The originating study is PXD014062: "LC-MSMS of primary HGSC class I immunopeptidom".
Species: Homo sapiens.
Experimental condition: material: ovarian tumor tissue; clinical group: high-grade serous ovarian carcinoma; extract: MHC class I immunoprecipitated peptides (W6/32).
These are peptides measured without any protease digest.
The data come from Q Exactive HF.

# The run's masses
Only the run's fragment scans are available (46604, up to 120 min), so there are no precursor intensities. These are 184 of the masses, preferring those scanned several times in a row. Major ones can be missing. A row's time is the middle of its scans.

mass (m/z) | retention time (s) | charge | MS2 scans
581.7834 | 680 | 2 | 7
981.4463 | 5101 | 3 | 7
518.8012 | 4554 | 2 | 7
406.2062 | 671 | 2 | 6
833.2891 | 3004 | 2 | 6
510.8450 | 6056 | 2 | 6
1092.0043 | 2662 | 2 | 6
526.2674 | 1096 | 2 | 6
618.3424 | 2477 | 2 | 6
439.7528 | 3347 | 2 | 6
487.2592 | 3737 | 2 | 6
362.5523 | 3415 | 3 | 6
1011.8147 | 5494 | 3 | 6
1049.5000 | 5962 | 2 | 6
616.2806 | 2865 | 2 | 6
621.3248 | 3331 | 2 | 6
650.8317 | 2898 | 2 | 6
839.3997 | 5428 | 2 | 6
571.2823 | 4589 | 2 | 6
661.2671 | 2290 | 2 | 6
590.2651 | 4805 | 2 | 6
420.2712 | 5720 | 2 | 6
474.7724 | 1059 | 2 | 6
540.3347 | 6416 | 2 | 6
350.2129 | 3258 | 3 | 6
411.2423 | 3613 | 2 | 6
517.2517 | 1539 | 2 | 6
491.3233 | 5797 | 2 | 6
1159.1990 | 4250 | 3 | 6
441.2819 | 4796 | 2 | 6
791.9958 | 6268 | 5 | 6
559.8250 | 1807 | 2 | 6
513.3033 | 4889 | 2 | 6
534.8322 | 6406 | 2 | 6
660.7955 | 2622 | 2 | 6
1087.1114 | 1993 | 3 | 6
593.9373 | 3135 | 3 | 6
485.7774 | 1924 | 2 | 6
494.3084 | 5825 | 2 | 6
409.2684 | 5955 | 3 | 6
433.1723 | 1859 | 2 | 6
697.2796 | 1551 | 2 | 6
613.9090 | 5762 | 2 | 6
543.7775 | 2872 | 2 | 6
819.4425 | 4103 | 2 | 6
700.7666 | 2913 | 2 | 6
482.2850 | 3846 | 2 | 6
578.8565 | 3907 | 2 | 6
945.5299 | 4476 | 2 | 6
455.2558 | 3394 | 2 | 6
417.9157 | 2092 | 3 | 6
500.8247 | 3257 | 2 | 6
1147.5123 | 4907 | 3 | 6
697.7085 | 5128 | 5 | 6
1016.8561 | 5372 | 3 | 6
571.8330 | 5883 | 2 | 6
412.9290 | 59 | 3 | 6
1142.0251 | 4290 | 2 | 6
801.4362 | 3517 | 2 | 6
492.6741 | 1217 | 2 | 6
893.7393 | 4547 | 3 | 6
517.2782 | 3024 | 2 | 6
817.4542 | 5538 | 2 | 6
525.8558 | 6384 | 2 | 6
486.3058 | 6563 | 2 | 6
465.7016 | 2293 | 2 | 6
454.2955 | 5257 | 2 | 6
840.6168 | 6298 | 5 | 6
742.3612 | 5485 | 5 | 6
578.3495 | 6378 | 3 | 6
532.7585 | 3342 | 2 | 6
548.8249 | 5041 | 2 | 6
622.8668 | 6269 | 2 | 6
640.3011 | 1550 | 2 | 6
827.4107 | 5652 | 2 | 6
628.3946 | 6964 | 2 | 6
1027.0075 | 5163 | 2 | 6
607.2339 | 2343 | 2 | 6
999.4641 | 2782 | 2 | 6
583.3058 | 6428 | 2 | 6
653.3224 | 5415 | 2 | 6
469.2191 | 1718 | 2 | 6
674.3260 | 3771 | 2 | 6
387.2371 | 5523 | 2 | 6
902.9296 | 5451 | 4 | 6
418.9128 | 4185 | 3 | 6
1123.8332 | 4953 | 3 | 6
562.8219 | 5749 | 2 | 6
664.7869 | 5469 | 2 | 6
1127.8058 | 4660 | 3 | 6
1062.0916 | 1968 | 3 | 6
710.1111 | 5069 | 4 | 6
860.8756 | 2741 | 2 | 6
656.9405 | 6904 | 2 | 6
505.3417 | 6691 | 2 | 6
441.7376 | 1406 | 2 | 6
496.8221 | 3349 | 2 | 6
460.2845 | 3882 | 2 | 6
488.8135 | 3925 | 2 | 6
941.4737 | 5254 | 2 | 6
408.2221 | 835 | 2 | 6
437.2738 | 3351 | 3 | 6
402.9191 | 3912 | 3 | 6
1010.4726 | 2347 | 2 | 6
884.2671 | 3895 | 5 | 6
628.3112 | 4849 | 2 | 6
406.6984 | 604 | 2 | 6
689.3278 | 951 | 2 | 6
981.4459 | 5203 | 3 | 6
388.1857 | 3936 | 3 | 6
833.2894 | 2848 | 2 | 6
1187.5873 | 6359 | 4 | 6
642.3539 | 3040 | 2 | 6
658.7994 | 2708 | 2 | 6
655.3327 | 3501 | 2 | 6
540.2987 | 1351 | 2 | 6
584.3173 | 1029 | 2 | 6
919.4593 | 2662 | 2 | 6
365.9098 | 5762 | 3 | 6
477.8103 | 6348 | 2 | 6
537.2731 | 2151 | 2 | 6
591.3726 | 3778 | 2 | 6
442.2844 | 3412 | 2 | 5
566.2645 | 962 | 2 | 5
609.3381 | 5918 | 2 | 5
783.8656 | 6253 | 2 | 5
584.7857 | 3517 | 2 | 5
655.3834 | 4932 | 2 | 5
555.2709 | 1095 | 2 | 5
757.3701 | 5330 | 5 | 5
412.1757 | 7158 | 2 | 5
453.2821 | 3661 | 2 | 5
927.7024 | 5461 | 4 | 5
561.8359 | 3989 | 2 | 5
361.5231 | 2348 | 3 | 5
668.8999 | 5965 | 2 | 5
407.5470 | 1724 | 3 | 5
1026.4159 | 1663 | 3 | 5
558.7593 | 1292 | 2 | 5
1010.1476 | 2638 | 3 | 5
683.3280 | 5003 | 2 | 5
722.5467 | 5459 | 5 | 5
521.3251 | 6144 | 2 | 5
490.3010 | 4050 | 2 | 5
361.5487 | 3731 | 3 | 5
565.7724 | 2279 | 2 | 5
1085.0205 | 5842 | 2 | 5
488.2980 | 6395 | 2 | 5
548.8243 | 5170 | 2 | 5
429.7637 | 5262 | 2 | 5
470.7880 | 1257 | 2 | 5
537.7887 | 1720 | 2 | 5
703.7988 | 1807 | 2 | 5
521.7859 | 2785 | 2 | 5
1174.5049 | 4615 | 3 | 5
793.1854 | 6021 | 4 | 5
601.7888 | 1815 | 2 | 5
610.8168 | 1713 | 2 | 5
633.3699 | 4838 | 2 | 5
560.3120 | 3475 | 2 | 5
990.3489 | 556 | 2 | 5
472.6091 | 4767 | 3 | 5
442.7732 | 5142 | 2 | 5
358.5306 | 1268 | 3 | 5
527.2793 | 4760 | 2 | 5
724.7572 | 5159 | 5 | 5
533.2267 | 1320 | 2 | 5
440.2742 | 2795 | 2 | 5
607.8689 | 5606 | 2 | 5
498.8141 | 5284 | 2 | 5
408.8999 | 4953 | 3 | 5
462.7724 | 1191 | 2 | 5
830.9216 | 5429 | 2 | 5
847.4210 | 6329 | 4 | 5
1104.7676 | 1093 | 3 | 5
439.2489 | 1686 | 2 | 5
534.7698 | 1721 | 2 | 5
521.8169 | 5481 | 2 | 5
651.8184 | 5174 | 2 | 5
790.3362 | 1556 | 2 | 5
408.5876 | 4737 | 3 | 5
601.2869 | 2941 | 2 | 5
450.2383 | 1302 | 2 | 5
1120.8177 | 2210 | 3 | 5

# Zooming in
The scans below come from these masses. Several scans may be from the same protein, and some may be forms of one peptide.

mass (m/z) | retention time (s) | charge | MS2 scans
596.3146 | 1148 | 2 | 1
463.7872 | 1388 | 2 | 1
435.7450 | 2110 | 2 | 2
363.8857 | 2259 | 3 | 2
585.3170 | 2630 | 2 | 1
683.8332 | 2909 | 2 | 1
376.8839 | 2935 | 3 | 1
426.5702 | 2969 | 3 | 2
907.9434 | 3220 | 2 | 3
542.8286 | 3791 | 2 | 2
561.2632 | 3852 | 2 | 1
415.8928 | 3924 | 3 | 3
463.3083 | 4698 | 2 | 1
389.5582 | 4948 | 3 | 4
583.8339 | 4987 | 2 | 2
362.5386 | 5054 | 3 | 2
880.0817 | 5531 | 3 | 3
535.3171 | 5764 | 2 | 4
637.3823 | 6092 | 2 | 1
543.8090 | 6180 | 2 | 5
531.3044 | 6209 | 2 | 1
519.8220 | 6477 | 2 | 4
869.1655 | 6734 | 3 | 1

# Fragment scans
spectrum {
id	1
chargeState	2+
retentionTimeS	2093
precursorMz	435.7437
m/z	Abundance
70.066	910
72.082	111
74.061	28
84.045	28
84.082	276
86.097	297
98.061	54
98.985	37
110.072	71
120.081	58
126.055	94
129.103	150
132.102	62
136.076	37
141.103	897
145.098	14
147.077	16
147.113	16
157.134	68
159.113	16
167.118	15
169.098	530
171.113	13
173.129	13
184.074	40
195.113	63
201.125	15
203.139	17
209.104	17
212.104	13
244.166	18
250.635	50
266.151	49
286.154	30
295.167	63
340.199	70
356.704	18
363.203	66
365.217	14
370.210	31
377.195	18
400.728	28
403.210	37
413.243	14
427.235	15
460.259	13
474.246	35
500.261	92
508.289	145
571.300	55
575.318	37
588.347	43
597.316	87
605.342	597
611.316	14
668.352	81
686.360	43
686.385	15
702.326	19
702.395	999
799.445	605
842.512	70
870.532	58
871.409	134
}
Fragment matches:
mz,ion
132.102,y1 +L
203.139,y2 +A
340.199,y3 +H
508.289,y5 +PA
605.342,y6 +P
702.395,y7 +P
799.445,y8 +P
169.098,b2 +AP
266.151,b3 +P
363.203,b4 +P
460.259,b5 +P
668.352,b7 +AH
141.103,a2
427.235,prec-NH3(2+)
167.118,internal-PP-CO
195.113,internal-PP
209.104,internal-AH
377.195,internal-PAHA
403.210,internal-PPAH
474.246,internal-PPAHA
500.261,internal-PPPAH
571.300,internal-PPPAHA
597.316,internal-PPPPAH
70.066,immonium P
86.097,immonium L/I
110.072,immonium H
Suggested sequence: APPPPAHAL
Estimated probability: 0.99
Source protein: Cbp/p300-interacting transactivator 4 (CITED4, Q96RK1)

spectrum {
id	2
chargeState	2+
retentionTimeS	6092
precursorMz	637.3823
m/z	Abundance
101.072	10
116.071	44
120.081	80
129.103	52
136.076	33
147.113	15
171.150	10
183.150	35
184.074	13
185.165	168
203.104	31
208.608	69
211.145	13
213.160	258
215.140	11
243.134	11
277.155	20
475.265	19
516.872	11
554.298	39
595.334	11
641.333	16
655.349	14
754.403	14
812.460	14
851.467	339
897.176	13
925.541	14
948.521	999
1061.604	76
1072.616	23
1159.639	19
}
Fragment matches:
mz,ion
147.113,y1 +K
554.298,y4 +PYF
641.333,y5 +S
851.467,y7 +PL
948.521,y8 +P
1061.604,y9 +L
213.160,b2 +VI
129.103,y1-H2O
277.155,y2-NH3
185.165,a2
183.150,internal-LP-CO
211.145,internal-LP
655.349,internal-PPLSPY
120.081,immonium F
136.076,immonium Y
Suggested sequence: VILPPLSPYFK
Estimated probability: 0.99
Source protein: NADH dehydrogenase [ubiquinone] 1 alpha subcomplex subunit 3 (NDUFA3, O95167)

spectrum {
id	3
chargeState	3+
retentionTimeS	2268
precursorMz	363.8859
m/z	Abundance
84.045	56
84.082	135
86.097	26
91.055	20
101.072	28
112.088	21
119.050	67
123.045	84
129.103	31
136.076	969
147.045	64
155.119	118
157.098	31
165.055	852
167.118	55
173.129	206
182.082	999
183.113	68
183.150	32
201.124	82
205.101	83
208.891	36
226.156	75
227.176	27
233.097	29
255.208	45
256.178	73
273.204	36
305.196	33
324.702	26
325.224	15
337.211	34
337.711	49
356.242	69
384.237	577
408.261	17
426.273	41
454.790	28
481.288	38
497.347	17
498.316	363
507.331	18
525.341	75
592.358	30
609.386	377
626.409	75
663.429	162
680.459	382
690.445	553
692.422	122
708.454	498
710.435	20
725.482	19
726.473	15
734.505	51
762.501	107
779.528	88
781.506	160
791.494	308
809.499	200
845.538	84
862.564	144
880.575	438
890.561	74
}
Fragment matches:
mz,ion
182.082,y1 +Y
256.178,b2 +RV
384.237,b3 +Q
481.288,b4 +P
609.386,b5 +K
305.196,b5(2+)
708.454,b6 +V
809.499,b7 +T
454.790,b8(2+) +V
592.358,b5-NH3
690.445,b6-H2O
791.494,b7-H2O
890.561,b8-H2O
356.242,a3
680.459,a6
781.506,a7
173.129,internal-VT-CO
183.113,internal-VT-H2O
201.124,internal-VT
226.156,internal-PK
325.224,internal-PKV
426.273,internal-PKVT
525.341,internal-PKVTV
84.045,immonium Q-NH3
84.082,immonium K-NH3
101.072,immonium Q
112.088,immonium R-NH3
136.076,immonium Y
Suggested sequence: RVQPKVTVY
Estimated probability: 0.99
Source protein: HLA class II histocompatibility antigen, DRB1 beta chain (HLA-DRB1, P01911) (or a close relative)

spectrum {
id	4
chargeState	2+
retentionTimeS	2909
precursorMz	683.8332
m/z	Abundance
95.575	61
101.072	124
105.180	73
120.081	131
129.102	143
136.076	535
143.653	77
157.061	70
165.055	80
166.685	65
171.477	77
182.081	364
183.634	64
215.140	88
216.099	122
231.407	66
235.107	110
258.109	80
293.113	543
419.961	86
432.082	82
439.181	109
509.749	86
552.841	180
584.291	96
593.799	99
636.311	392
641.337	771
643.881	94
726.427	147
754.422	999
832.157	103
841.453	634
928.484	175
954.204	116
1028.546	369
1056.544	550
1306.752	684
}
Fragment matches:
mz,ion
182.081,y1 +Y
439.181,y3 +QE
641.337,b6
754.422,b7 +L
841.453,b8 +S
928.484,b9 +S
1056.544,b10 +Q
293.113,y2-H2O
584.291,b11-H2O(2+)
726.427,a7
1028.546,a10
216.099,internal-SQ
258.109,internal-QE
101.072,immonium Q
136.076,immonium Y
Suggested sequence: RQAEGVLSSQEY
Estimated probability: 0.99
Source protein: Spectrin beta chain, non-erythrocytic 2 (SPTBN2, O15020)

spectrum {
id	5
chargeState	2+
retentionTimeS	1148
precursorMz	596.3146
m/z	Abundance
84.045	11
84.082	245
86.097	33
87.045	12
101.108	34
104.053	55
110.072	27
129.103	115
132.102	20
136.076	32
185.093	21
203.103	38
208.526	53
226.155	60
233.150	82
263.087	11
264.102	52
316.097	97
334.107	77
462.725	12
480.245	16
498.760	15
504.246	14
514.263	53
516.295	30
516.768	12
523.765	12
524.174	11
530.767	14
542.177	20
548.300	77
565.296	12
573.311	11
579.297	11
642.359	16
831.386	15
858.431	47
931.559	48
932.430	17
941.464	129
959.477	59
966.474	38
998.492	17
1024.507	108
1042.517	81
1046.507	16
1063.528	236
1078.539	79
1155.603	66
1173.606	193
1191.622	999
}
Fragment matches:
mz,ion
132.102,y1 +L
233.150,y2 +T
966.474,y9
1063.528,y10 +P
226.155,b2 +KP
514.263,b5 +SNS
642.359,b6 +K
858.431,b8 +SE
959.477,b9 +T
480.245,b9(2+)
530.767,b10(2+) +T
1046.507,y10-NH3
941.464,b9-H2O
1042.517,b10-H2O
101.108,a1
1191.622,prec
84.045,immonium E-H2O
84.082,immonium K-NH3
86.097,immonium L/I
Suggested sequence: KPSNSKSETTL
Estimated probability: 0.99
Source protein: Centrosomal protein of 55 kDa (CEP55, Q53EZ4)

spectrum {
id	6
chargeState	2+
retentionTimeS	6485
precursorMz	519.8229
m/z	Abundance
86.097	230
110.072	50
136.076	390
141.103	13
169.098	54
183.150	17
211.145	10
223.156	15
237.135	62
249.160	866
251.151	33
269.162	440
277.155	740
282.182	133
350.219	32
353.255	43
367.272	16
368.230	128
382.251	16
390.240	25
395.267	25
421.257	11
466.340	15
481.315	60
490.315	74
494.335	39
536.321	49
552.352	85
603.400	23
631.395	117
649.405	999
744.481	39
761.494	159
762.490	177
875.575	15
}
Fragment matches: nothing assigned
Suggested sequence: unknown

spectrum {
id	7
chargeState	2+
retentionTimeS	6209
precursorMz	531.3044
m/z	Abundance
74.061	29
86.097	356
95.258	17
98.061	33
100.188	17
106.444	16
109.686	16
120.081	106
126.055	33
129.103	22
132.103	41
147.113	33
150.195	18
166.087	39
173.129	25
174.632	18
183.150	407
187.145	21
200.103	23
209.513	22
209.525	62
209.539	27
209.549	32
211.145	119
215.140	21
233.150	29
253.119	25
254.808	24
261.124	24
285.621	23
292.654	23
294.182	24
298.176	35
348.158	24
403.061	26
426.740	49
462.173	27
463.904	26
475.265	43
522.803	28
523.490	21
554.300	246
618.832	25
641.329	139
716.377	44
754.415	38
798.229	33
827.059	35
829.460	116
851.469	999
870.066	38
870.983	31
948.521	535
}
Against scan 2, this peptide measures about 212.16 Da lighter. Shared peaks include that scan's y1, y4, y5, y7 and y8.
Fragment matches:
mz,ion
147.113,y1 +K
294.182,y2 +F
554.300,y4 +PY
641.329,y5 +S
754.415,y6 +L
851.469,y7 +P
948.521,y8 +P
211.145,b2 +LP
129.103,y1-H2O
183.150,a2
261.124,internal-PY
298.176,internal-PLS
348.158,internal-SPY
86.097,immonium L/I
120.081,immonium F
Suggested sequence: LPPLSPYFK
Estimated probability: 0.99
Source protein: NADH dehydrogenase [ubiquinone] 1 alpha subcomplex subunit 3 (NDUFA3, O95167)

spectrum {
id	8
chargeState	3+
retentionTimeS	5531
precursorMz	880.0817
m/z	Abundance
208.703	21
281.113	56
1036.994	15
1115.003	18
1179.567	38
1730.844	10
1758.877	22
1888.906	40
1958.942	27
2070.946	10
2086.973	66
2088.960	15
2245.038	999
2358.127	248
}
Fragment matches:
mz,ion
281.113,y2 +FD
1758.877,b15
1958.942,b17 +EA
1036.994,b18(2+) +N
2245.038,b20 +GD
2358.127,b21 +I
1179.567,b21(2+)
Suggested sequence: SAPVIFDRSREEIEEEANGDIFD
Estimated probability: 0.60
Source protein: Sorting nexin-2 (SNX2, O60749), if the peptide is right

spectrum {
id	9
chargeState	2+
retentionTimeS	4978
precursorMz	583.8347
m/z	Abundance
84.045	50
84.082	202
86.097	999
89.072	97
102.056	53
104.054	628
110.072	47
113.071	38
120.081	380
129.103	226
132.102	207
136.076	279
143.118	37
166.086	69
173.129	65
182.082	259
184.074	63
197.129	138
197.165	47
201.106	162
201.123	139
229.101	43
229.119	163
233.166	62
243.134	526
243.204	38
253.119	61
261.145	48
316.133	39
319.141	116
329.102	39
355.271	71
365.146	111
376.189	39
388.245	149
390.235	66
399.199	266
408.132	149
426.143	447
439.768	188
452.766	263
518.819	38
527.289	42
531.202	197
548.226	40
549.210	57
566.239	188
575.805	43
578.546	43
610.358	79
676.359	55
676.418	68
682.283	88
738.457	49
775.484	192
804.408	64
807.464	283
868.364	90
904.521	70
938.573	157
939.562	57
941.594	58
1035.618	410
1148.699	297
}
Fragment matches:
mz,ion
132.102,y1 +L
261.145,y2 +E
610.358,y5 +HIV
738.457,y6 +K
938.573,y8 +SL
1035.618,y9 +P
229.101,b2 +MP
316.133,b3 +S
807.464,b7
243.134,y2-H2O
676.359,b6-H2O
201.106,a2
676.418,internal-PSLKHI
84.045,immonium E-H2O
84.082,immonium K-NH3
86.097,immonium L/I
102.056,immonium E
104.054,immonium M
110.072,immonium H
Suggested sequence: MPSLKHIVEL
Estimated probability: 0.99
Source protein: Ran-binding protein 6 (RANBP6, O60518)

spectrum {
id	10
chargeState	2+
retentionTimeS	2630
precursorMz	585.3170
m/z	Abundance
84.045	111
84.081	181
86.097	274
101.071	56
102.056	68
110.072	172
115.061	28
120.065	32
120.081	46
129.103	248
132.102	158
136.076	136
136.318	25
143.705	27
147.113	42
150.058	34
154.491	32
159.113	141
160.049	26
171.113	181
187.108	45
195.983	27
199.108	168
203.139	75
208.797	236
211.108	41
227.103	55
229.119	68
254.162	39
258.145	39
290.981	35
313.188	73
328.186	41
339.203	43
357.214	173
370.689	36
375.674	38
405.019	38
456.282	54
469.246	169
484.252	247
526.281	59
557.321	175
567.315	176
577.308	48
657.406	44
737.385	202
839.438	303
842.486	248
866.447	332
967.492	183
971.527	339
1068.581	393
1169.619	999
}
Fragment matches:
mz,ion
132.102,y1 +L
203.139,y2 +A
657.406,y6
842.486,y8 +GQ
971.527,y9 +E
1068.581,y10 +P
199.108,b2 +TP
370.689,b7(2+)
839.438,b8 +V
967.492,b9 +Q
484.252,b9(2+)
313.188,y3-H2O
526.281,y10-NH3(2+)
171.113,a2
84.045,immonium E-H2O
86.097,immonium L/I
101.071,immonium Q
102.056,immonium E
Suggested sequence: TPEGQRAVQAL
Estimated probability: 0.99
Source protein: UDP-glucose 6-dehydrogenase (UGDH, O60701)

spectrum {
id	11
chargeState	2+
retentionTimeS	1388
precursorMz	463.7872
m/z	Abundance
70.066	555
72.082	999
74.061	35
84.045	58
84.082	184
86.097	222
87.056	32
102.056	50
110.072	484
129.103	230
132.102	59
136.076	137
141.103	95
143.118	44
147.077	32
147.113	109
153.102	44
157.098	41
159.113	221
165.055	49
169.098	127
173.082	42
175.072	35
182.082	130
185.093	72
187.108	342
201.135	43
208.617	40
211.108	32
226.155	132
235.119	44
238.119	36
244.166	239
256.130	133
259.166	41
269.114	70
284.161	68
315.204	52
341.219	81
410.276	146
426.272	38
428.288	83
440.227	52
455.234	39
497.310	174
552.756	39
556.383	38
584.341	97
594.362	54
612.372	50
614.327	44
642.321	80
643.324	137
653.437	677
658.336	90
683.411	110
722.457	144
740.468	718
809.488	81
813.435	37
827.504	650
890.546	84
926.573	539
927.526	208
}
Fragment matches:
mz,ion
147.113,y1 +K
244.166,y2 +P
315.204,y3 +A
428.288,y4 +L
556.383,y5 +K
653.437,y6 +P
740.468,y7 +S
827.504,y8 +S
187.108,b2 +VS
612.372,b6
683.411,b7 +A
129.103,y1-H2O
226.155,y2-H2O
410.276,y4-H2O
722.457,y7-H2O
809.488,y8-H2O
169.098,b2-H2O
256.130,b3-H2O
594.362,b6-H2O
159.113,a2
926.573,prec
147.077,internal-SS-CO
157.098,internal-SP-CO
175.072,internal-SS
185.093,internal-SP
426.272,internal-SPKL
70.066,immonium P
72.082,immonium V
84.082,immonium K-NH3
86.097,immonium L/I
Suggested sequence: VSSPKLAPK
Estimated probability: 0.99
Source protein: Zinc finger CCCH domain-containing protein 11A (ZC3H11A, O75152) (or a close relative)

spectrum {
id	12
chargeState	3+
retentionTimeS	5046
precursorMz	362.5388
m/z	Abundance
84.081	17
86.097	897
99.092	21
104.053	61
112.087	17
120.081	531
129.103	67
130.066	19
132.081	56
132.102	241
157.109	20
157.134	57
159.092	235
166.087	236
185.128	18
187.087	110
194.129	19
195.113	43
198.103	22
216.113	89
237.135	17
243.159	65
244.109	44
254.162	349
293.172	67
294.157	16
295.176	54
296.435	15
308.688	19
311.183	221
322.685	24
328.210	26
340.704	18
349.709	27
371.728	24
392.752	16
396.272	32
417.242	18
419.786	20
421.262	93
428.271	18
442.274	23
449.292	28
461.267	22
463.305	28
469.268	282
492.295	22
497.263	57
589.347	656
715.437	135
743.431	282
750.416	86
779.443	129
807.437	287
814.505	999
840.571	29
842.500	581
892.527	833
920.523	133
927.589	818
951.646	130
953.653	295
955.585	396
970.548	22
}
Fragment matches:
mz,ion
166.087,y1 +F
492.295,y4 +RGL
589.347,y5 +P
295.176,y5(2+)
254.162,b2 +RP
311.183,b3 +G
497.263,b4 +W
750.416,b6 +PR
807.437,b7 +G
920.523,b8 +L
237.135,b2-NH3
293.172,b3-H2O
294.157,b3-NH3
469.268,a4
779.443,a7
892.527,a8
86.097,immonium L/I
112.087,immonium R-NH3
120.081,immonium F
159.092,immonium W
Suggested sequence: RPGWPRGLF
Estimated probability: 0.99
Source protein: Tetratricopeptide repeat protein 31 (TTC31, Q49AM3)

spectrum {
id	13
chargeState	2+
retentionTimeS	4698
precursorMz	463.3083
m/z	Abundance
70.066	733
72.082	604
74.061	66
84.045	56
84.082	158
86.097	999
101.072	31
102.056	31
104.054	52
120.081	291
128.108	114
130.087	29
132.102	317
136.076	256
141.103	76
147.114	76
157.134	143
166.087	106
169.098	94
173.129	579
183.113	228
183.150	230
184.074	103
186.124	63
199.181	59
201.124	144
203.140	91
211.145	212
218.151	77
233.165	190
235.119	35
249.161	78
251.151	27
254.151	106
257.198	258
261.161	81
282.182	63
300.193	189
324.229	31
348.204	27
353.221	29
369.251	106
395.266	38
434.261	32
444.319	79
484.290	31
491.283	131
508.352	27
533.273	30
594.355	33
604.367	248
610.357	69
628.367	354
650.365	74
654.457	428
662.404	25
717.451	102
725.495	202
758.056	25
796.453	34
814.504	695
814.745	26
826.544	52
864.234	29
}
Fragment matches:
mz,ion
147.114,y1 +K
444.319,y4 +ALL
654.457,y6 +PI
725.495,y7 +A
826.544,y8 +T
201.124,b2 +VT
130.087,y1-NH3
183.113,b2-H2O
254.151,b3-H2O
173.129,a2
141.103,internal-AP-CO
169.098,internal-AP
183.150,internal-PI-CO
211.145,internal-PI
282.182,internal-API
353.221,internal-APIA
395.266,internal-PIAL
508.352,internal-PIALL
70.066,immonium P
72.082,immonium V
74.061,immonium T
84.082,immonium K-NH3
86.097,immonium L/I
Suggested sequence: VTAPIALLK
Estimated probability: 0.90
Not ruled out: SLAPLAKIL [0.10]
Source protein: CDP-diacylglycerol--inositol 3-phosphatidyltransferase (CDIPT, O14735)

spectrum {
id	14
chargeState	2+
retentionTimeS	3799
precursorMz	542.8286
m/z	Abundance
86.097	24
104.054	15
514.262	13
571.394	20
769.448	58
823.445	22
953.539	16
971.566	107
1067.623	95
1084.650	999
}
Fragment matches:
mz,ion
571.394,y5
514.262,b4
953.539,b8
823.445,b7-NH3
1084.650,prec
86.097,immonium L/I
Suggested sequence: RVEEVRALL
Estimated probability: 0.90
Source protein: Cyclin-dependent kinase inhibitor 2A (CDKN2A, P42771)

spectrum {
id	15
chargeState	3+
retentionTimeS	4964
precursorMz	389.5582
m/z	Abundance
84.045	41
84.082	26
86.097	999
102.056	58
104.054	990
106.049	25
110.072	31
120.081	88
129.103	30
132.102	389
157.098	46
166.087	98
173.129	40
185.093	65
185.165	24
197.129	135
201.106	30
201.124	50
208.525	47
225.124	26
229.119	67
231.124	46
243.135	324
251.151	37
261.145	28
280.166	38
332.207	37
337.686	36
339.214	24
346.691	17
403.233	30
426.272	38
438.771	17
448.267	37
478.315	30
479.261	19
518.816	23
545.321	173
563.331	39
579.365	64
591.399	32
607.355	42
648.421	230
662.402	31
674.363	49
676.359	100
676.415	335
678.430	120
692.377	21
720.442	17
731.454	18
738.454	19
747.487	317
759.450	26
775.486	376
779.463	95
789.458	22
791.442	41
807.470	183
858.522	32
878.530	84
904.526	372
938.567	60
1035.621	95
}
Same neutral mass as scan 9, at another charge and at about the same time. Recurring here: scan 9's y1, y2, y6, y8 and y9.
Fragment matches:
mz,ion
132.102,y1 +L
261.145,y2 +E
738.454,y6
426.272,y7(2+) +L
938.567,y8 +S
1035.621,y9 +P
243.135,y2-H2O
720.442,y6-H2O
676.359,b6-H2O
201.106,a2
157.098,internal-PS-CO
173.129,internal-SL-CO
185.093,internal-PS
201.124,internal-SL
229.119,internal-VE
251.151,internal-HI
478.315,internal-KHIV
479.261,internal-HIVE
563.331,internal-PSLKH
676.415,internal-PSLKHI
84.045,immonium E-H2O
84.082,immonium K-NH3
86.097,immonium L/I
102.056,immonium E
104.054,immonium M
110.072,immonium H
Suggested sequence: MPSLKHIVEL
Estimated probability: 0.99
Source protein: Ran-binding protein 6 (RANBP6, O60518)

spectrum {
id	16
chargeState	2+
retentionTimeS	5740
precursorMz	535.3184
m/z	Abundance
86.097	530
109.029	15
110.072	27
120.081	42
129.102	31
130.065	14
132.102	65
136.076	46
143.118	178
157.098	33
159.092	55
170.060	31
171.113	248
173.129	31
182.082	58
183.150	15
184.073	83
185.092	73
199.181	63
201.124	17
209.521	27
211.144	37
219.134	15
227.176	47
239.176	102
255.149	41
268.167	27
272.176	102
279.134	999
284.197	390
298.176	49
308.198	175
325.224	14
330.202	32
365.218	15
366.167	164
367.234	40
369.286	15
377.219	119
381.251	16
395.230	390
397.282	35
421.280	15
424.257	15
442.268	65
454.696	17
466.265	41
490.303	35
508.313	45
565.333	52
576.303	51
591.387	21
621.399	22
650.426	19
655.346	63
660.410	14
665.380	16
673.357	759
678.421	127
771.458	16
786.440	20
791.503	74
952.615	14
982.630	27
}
Fragment matches:
mz,ion
182.082,y1 +Y
279.134,y2 +P
366.167,y3 +S
576.303,y5 +PL
673.357,y6 +P
786.440,y7 +L
171.113,b2 +AV
284.197,b3 +I
397.282,b4 +L
591.387,b6 +PP
791.503,b8 +LS
655.346,y6-H2O
143.118,a2
369.286,a4
157.098,internal-SP-CO
173.129,internal-LS-CO
183.150,internal-LP-CO
185.092,internal-SP
199.181,internal-IL-CO
201.124,internal-LS
211.144,internal-LP
227.176,internal-IL
298.176,internal-PLS
308.198,internal-LPP
395.230,internal-PPLS
421.280,internal-ILPP
86.097,immonium L/I
136.076,immonium Y
Suggested sequence: AVILPPLSPY
Estimated probability: 0.99
Source protein: NADH dehydrogenase [ubiquinone] 1 alpha subcomplex subunit 3 (NDUFA3, O95167)

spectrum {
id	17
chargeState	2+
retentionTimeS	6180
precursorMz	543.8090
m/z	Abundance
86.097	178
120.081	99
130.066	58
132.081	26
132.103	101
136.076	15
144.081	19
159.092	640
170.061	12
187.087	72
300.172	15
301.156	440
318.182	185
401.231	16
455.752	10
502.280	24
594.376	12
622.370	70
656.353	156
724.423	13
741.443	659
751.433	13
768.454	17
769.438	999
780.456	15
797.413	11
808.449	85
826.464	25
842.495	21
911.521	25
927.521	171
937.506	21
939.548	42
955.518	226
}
Fragment matches:
mz,ion
132.103,y1 +L
318.182,y2 +W
842.495,y7
939.548,y8 +P
401.231,b3 +FPR
502.280,b4 +T
300.172,b5(2+) +P
656.353,b6 +G
769.438,b7 +I
955.518,b8 +W
751.433,b7-H2O
937.506,b8-H2O
741.443,a7
927.521,a8
622.370,internal-PRTPGI
86.097,immonium L/I
120.081,immonium F
159.092,immonium W
Suggested sequence: FPRTPGIWL
Estimated probability: 0.99
Source protein: Ceruloplasmin (CP, P00450)

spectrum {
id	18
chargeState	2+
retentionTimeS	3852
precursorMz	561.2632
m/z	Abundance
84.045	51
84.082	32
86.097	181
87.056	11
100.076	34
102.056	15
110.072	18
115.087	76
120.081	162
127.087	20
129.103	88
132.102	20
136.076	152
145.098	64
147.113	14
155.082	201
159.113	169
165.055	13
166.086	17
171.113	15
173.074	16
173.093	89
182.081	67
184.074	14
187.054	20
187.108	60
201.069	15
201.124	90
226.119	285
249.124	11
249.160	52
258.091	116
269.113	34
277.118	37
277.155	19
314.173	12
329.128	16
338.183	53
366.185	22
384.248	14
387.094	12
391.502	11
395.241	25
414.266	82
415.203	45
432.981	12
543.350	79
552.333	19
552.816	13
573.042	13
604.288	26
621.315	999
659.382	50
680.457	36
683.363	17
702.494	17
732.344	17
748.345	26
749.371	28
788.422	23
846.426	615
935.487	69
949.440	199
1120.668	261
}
Fragment matches:
mz,ion
182.081,y1 +Y
338.183,y2 +R
621.315,y4 +PW
749.371,y5 +Q
846.426,y6 +P
949.440,y7 +C
173.093,b2 +AT
604.288,y4-NH3
732.344,y5-NH3
415.203,y6-NH3(2+)
155.082,b2-H2O
258.091,b3-H2O
145.098,a2
173.074,internal-CP-CO
201.069,internal-CP
226.119,internal-PQ
329.128,internal-CPQ
84.045,immonium Q-NH3
136.076,immonium Y
Suggested sequence: ATCPQPWRY
Estimated probability: 0.99
Source protein: Ectoderm-neural cortex protein 1 (ENC1, O14682)

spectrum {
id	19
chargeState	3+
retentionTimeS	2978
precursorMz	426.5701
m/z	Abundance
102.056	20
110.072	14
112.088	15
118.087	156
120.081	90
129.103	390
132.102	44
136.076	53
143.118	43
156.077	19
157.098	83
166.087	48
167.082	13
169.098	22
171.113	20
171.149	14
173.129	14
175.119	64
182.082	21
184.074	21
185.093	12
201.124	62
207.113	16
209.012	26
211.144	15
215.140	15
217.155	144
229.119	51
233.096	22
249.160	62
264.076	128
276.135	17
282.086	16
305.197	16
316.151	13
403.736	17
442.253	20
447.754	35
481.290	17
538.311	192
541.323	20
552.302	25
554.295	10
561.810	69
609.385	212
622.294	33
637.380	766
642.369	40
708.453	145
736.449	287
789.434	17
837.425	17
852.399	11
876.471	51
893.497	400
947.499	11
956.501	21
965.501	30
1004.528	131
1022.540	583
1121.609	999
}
Fragment matches:
mz,ion
175.119,y1 +R
403.736,y6(2+)
893.497,y7 +S
1022.540,y8 +E
1121.609,y9 +V
157.098,b2 +GV
552.302,b10(2+)
442.253,y3-NH3
541.323,y4-NH3
642.369,y5-NH3
789.434,y6-NH3
876.471,y7-NH3
1004.528,y8-H2O
129.103,a2
173.129,internal-TV-CO
201.124,internal-TV
229.119,internal-VE
316.151,internal-VES
102.056,immonium E
112.088,immonium R-NH3
120.081,immonium F
Suggested sequence: GVVESFTVQRR
Estimated probability: 0.99
Source protein: HLA class II histocompatibility antigen, DRB1 beta chain (HLA-DRB1, P01911) (or a close relative)

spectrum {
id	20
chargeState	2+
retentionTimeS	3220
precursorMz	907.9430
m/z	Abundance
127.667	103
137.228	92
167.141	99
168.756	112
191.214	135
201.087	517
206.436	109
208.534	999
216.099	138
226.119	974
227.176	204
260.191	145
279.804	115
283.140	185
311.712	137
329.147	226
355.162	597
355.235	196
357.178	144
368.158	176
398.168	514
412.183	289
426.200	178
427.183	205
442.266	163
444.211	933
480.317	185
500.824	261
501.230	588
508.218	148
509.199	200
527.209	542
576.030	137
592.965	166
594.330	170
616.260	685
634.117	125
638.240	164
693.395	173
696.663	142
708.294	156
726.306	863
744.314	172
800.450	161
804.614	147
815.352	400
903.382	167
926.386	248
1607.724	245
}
Fragment matches:
mz,ion
444.211,y4
501.230,y5 +G
616.260,y6 +D
744.314,y7 +Q
815.352,y8 +A
227.176,b2 +LL
355.235,b3 +Q
442.266,b4 +S
800.450,b8
201.087,y2-H2O
329.147,y3-H2O
426.200,y4-H2O
427.183,y4-NH3
726.306,y7-H2O
926.386,y9-H2O
216.099,internal-QS
226.119,internal-PQ
283.140,internal-GPQ
355.162,internal-PQE
398.168,internal-QDGP
412.183,internal-GPQE
Suggested sequence: LLQSSTVAAEAQDGPQEA
Estimated probability: 0.99
Source protein: Polymeric immunoglobulin receptor (PIGR, P01833)

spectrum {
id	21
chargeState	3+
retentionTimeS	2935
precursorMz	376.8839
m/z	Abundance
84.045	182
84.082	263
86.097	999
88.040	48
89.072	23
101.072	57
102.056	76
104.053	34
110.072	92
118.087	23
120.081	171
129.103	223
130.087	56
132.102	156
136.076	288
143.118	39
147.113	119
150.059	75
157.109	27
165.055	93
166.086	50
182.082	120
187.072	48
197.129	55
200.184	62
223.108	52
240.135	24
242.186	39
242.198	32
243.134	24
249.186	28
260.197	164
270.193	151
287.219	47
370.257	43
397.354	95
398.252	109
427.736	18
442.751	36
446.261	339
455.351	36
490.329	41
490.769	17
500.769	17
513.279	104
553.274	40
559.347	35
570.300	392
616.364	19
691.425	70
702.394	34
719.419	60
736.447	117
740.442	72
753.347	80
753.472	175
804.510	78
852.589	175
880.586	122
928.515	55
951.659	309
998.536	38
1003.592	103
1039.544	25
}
Fragment matches:
mz,ion
147.113,y1 +K
260.197,y2 +L
446.261,y4 +GE
559.347,y5 +L
616.364,y6 +G
270.193,b2 +RI
398.252,b3 +Q
513.279,b4 +D
570.300,b5 +G
129.103,y1-H2O
130.087,y1-NH3
242.186,y2-H2O
553.274,b5-NH3
242.198,a2
370.257,a3
84.045,immonium E-H2O
84.082,immonium K-NH3
86.097,immonium L/I
88.040,immonium D
101.072,immonium Q
102.056,immonium E
Suggested sequence: RIQDGLGELK
Estimated probability: 0.99
Source protein: Cullin-1 (CUL1, Q13616)

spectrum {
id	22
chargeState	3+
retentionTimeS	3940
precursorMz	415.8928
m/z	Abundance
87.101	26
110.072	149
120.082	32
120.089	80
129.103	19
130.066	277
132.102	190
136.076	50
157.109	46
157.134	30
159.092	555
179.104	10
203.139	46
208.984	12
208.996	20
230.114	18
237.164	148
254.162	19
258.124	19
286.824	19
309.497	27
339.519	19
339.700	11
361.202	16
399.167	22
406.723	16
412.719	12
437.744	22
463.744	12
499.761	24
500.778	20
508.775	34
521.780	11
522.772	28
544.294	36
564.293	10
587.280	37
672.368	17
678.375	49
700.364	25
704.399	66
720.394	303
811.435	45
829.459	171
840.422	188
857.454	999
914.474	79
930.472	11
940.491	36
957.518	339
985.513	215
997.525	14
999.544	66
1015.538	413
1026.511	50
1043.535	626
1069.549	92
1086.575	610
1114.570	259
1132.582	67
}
Fragment matches:
mz,ion
132.102,y1 +I
203.139,y2 +A
254.162,b2 +RP
564.293,b4 +FY
720.394,b5 +R
857.454,b6 +H
1043.535,b7 +W
1114.570,b8 +A
840.422,b6-NH3
1026.511,b7-NH3
829.459,a6
1015.538,a7
1086.575,a8
258.124,internal-WA
110.072,immonium H
120.082,immonium F
136.076,immonium Y
159.092,immonium W
Suggested sequence: RPFYRHWAI
Estimated probability: 0.99
Source protein: Phospholipase A and acyltransferase 3 (PLAAT3, P53816)

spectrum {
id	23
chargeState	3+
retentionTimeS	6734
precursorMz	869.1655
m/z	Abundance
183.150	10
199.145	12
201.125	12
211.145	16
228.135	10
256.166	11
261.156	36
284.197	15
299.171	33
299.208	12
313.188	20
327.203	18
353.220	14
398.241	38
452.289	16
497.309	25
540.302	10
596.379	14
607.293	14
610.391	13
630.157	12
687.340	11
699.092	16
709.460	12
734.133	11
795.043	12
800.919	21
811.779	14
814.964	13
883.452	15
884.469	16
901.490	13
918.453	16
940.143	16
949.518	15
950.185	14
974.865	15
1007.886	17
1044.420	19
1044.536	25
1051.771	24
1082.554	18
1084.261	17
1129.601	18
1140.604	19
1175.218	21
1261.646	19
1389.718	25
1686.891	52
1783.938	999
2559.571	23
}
Fragment matches:
mz,ion
261.156,y2 +NK
1129.601,y9
1389.718,y11 +PY
1686.891,y14 +PLS
1783.938,y15 +P
199.145,b2 +VV
256.166,b3 +G
313.188,b4 +G
497.309,b6 +LA
596.379,b7 +V
709.460,b8 +I
183.150,internal-LP-CO
201.125,internal-LS
211.145,internal-LP
228.135,internal-IN
284.197,internal-LAV
299.171,internal-GGLA
327.203,internal-VGGL
Suggested sequence: VVGGLAVILPPLSPYFKYSVMINK
Estimated probability: 0.90
Source protein: NADH dehydrogenase [ubiquinone] 1 alpha subcomplex subunit 3 (NDUFA3, O95167)

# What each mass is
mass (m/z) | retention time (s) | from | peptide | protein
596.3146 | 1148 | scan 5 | KPSNSKSETTL | CEP55
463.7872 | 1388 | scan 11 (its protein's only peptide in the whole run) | VSSPKLAPK | ZC3H11A (or a close relative) (rests on one peptide)
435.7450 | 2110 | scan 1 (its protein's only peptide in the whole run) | APPPPAHAL | CITED4 (rests on one peptide)
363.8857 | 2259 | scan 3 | RVQPKVTVY | HLA-DRB1 (or a close relative)
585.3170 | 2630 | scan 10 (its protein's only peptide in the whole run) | TPEGQRAVQAL | UGDH (rests on one peptide)
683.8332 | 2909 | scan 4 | RQAEGVLSSQEY | SPTBN2
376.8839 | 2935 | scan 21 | RIQDGLGELK | CUL1
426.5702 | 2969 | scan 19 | GVVESFTVQRR | HLA-DRB1 (or a close relative)
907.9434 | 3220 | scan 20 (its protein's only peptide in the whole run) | LLQSSTVAAEAQDGPQEA | PIGR (rests on one peptide)
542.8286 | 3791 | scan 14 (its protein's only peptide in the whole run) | RVEEVRALL | CDKN2A (rests on one peptide)
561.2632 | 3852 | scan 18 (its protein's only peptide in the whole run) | ATCPQPWRY | ENC1 (rests on one peptide)
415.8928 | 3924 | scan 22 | RPFYRHWAI | PLAAT3
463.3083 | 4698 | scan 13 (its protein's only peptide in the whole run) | VTAPIALLK | CDIPT (rests on one peptide)
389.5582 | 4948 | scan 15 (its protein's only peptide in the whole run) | MPSLKHIVEL | RANBP6 (rests on one peptide)
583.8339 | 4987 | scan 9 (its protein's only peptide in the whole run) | MPSLKHIVEL | RANBP6 (rests on one peptide)
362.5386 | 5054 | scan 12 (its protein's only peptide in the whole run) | RPGWPRGLF | TTC31 (rests on one peptide)
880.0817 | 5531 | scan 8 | SAPVIFDRSREEIEEEANGDIFD (uncertain) | SNX2, if the peptide is right
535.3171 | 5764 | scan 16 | AVILPPLSPY | NDUFA3
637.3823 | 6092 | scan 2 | VILPPLSPYFK | NDUFA3
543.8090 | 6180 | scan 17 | FPRTPGIWL | CP
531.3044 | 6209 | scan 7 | LPPLSPYFK | NDUFA3
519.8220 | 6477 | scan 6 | unknown | -
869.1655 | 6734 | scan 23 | VVGGLAVILPPLSPYFKYSVMINK | NDUFA3

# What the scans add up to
- Scans 2, 7, 16 and 23: 4 peptides of NADH dehydrogenase [ubiquinone] 1 alpha subcomplex subunit 3 (NDUFA3, O95167). These scans cover residues 24-47 of its 84 residues.
- Scans 3 and 19: 2 peptides of HLA class II histocompatibility antigen, DRB1 beta chain (HLA-DRB1, P01911). These scans cover residues 113-131 of its 266 residues. Each could also come from a close relative.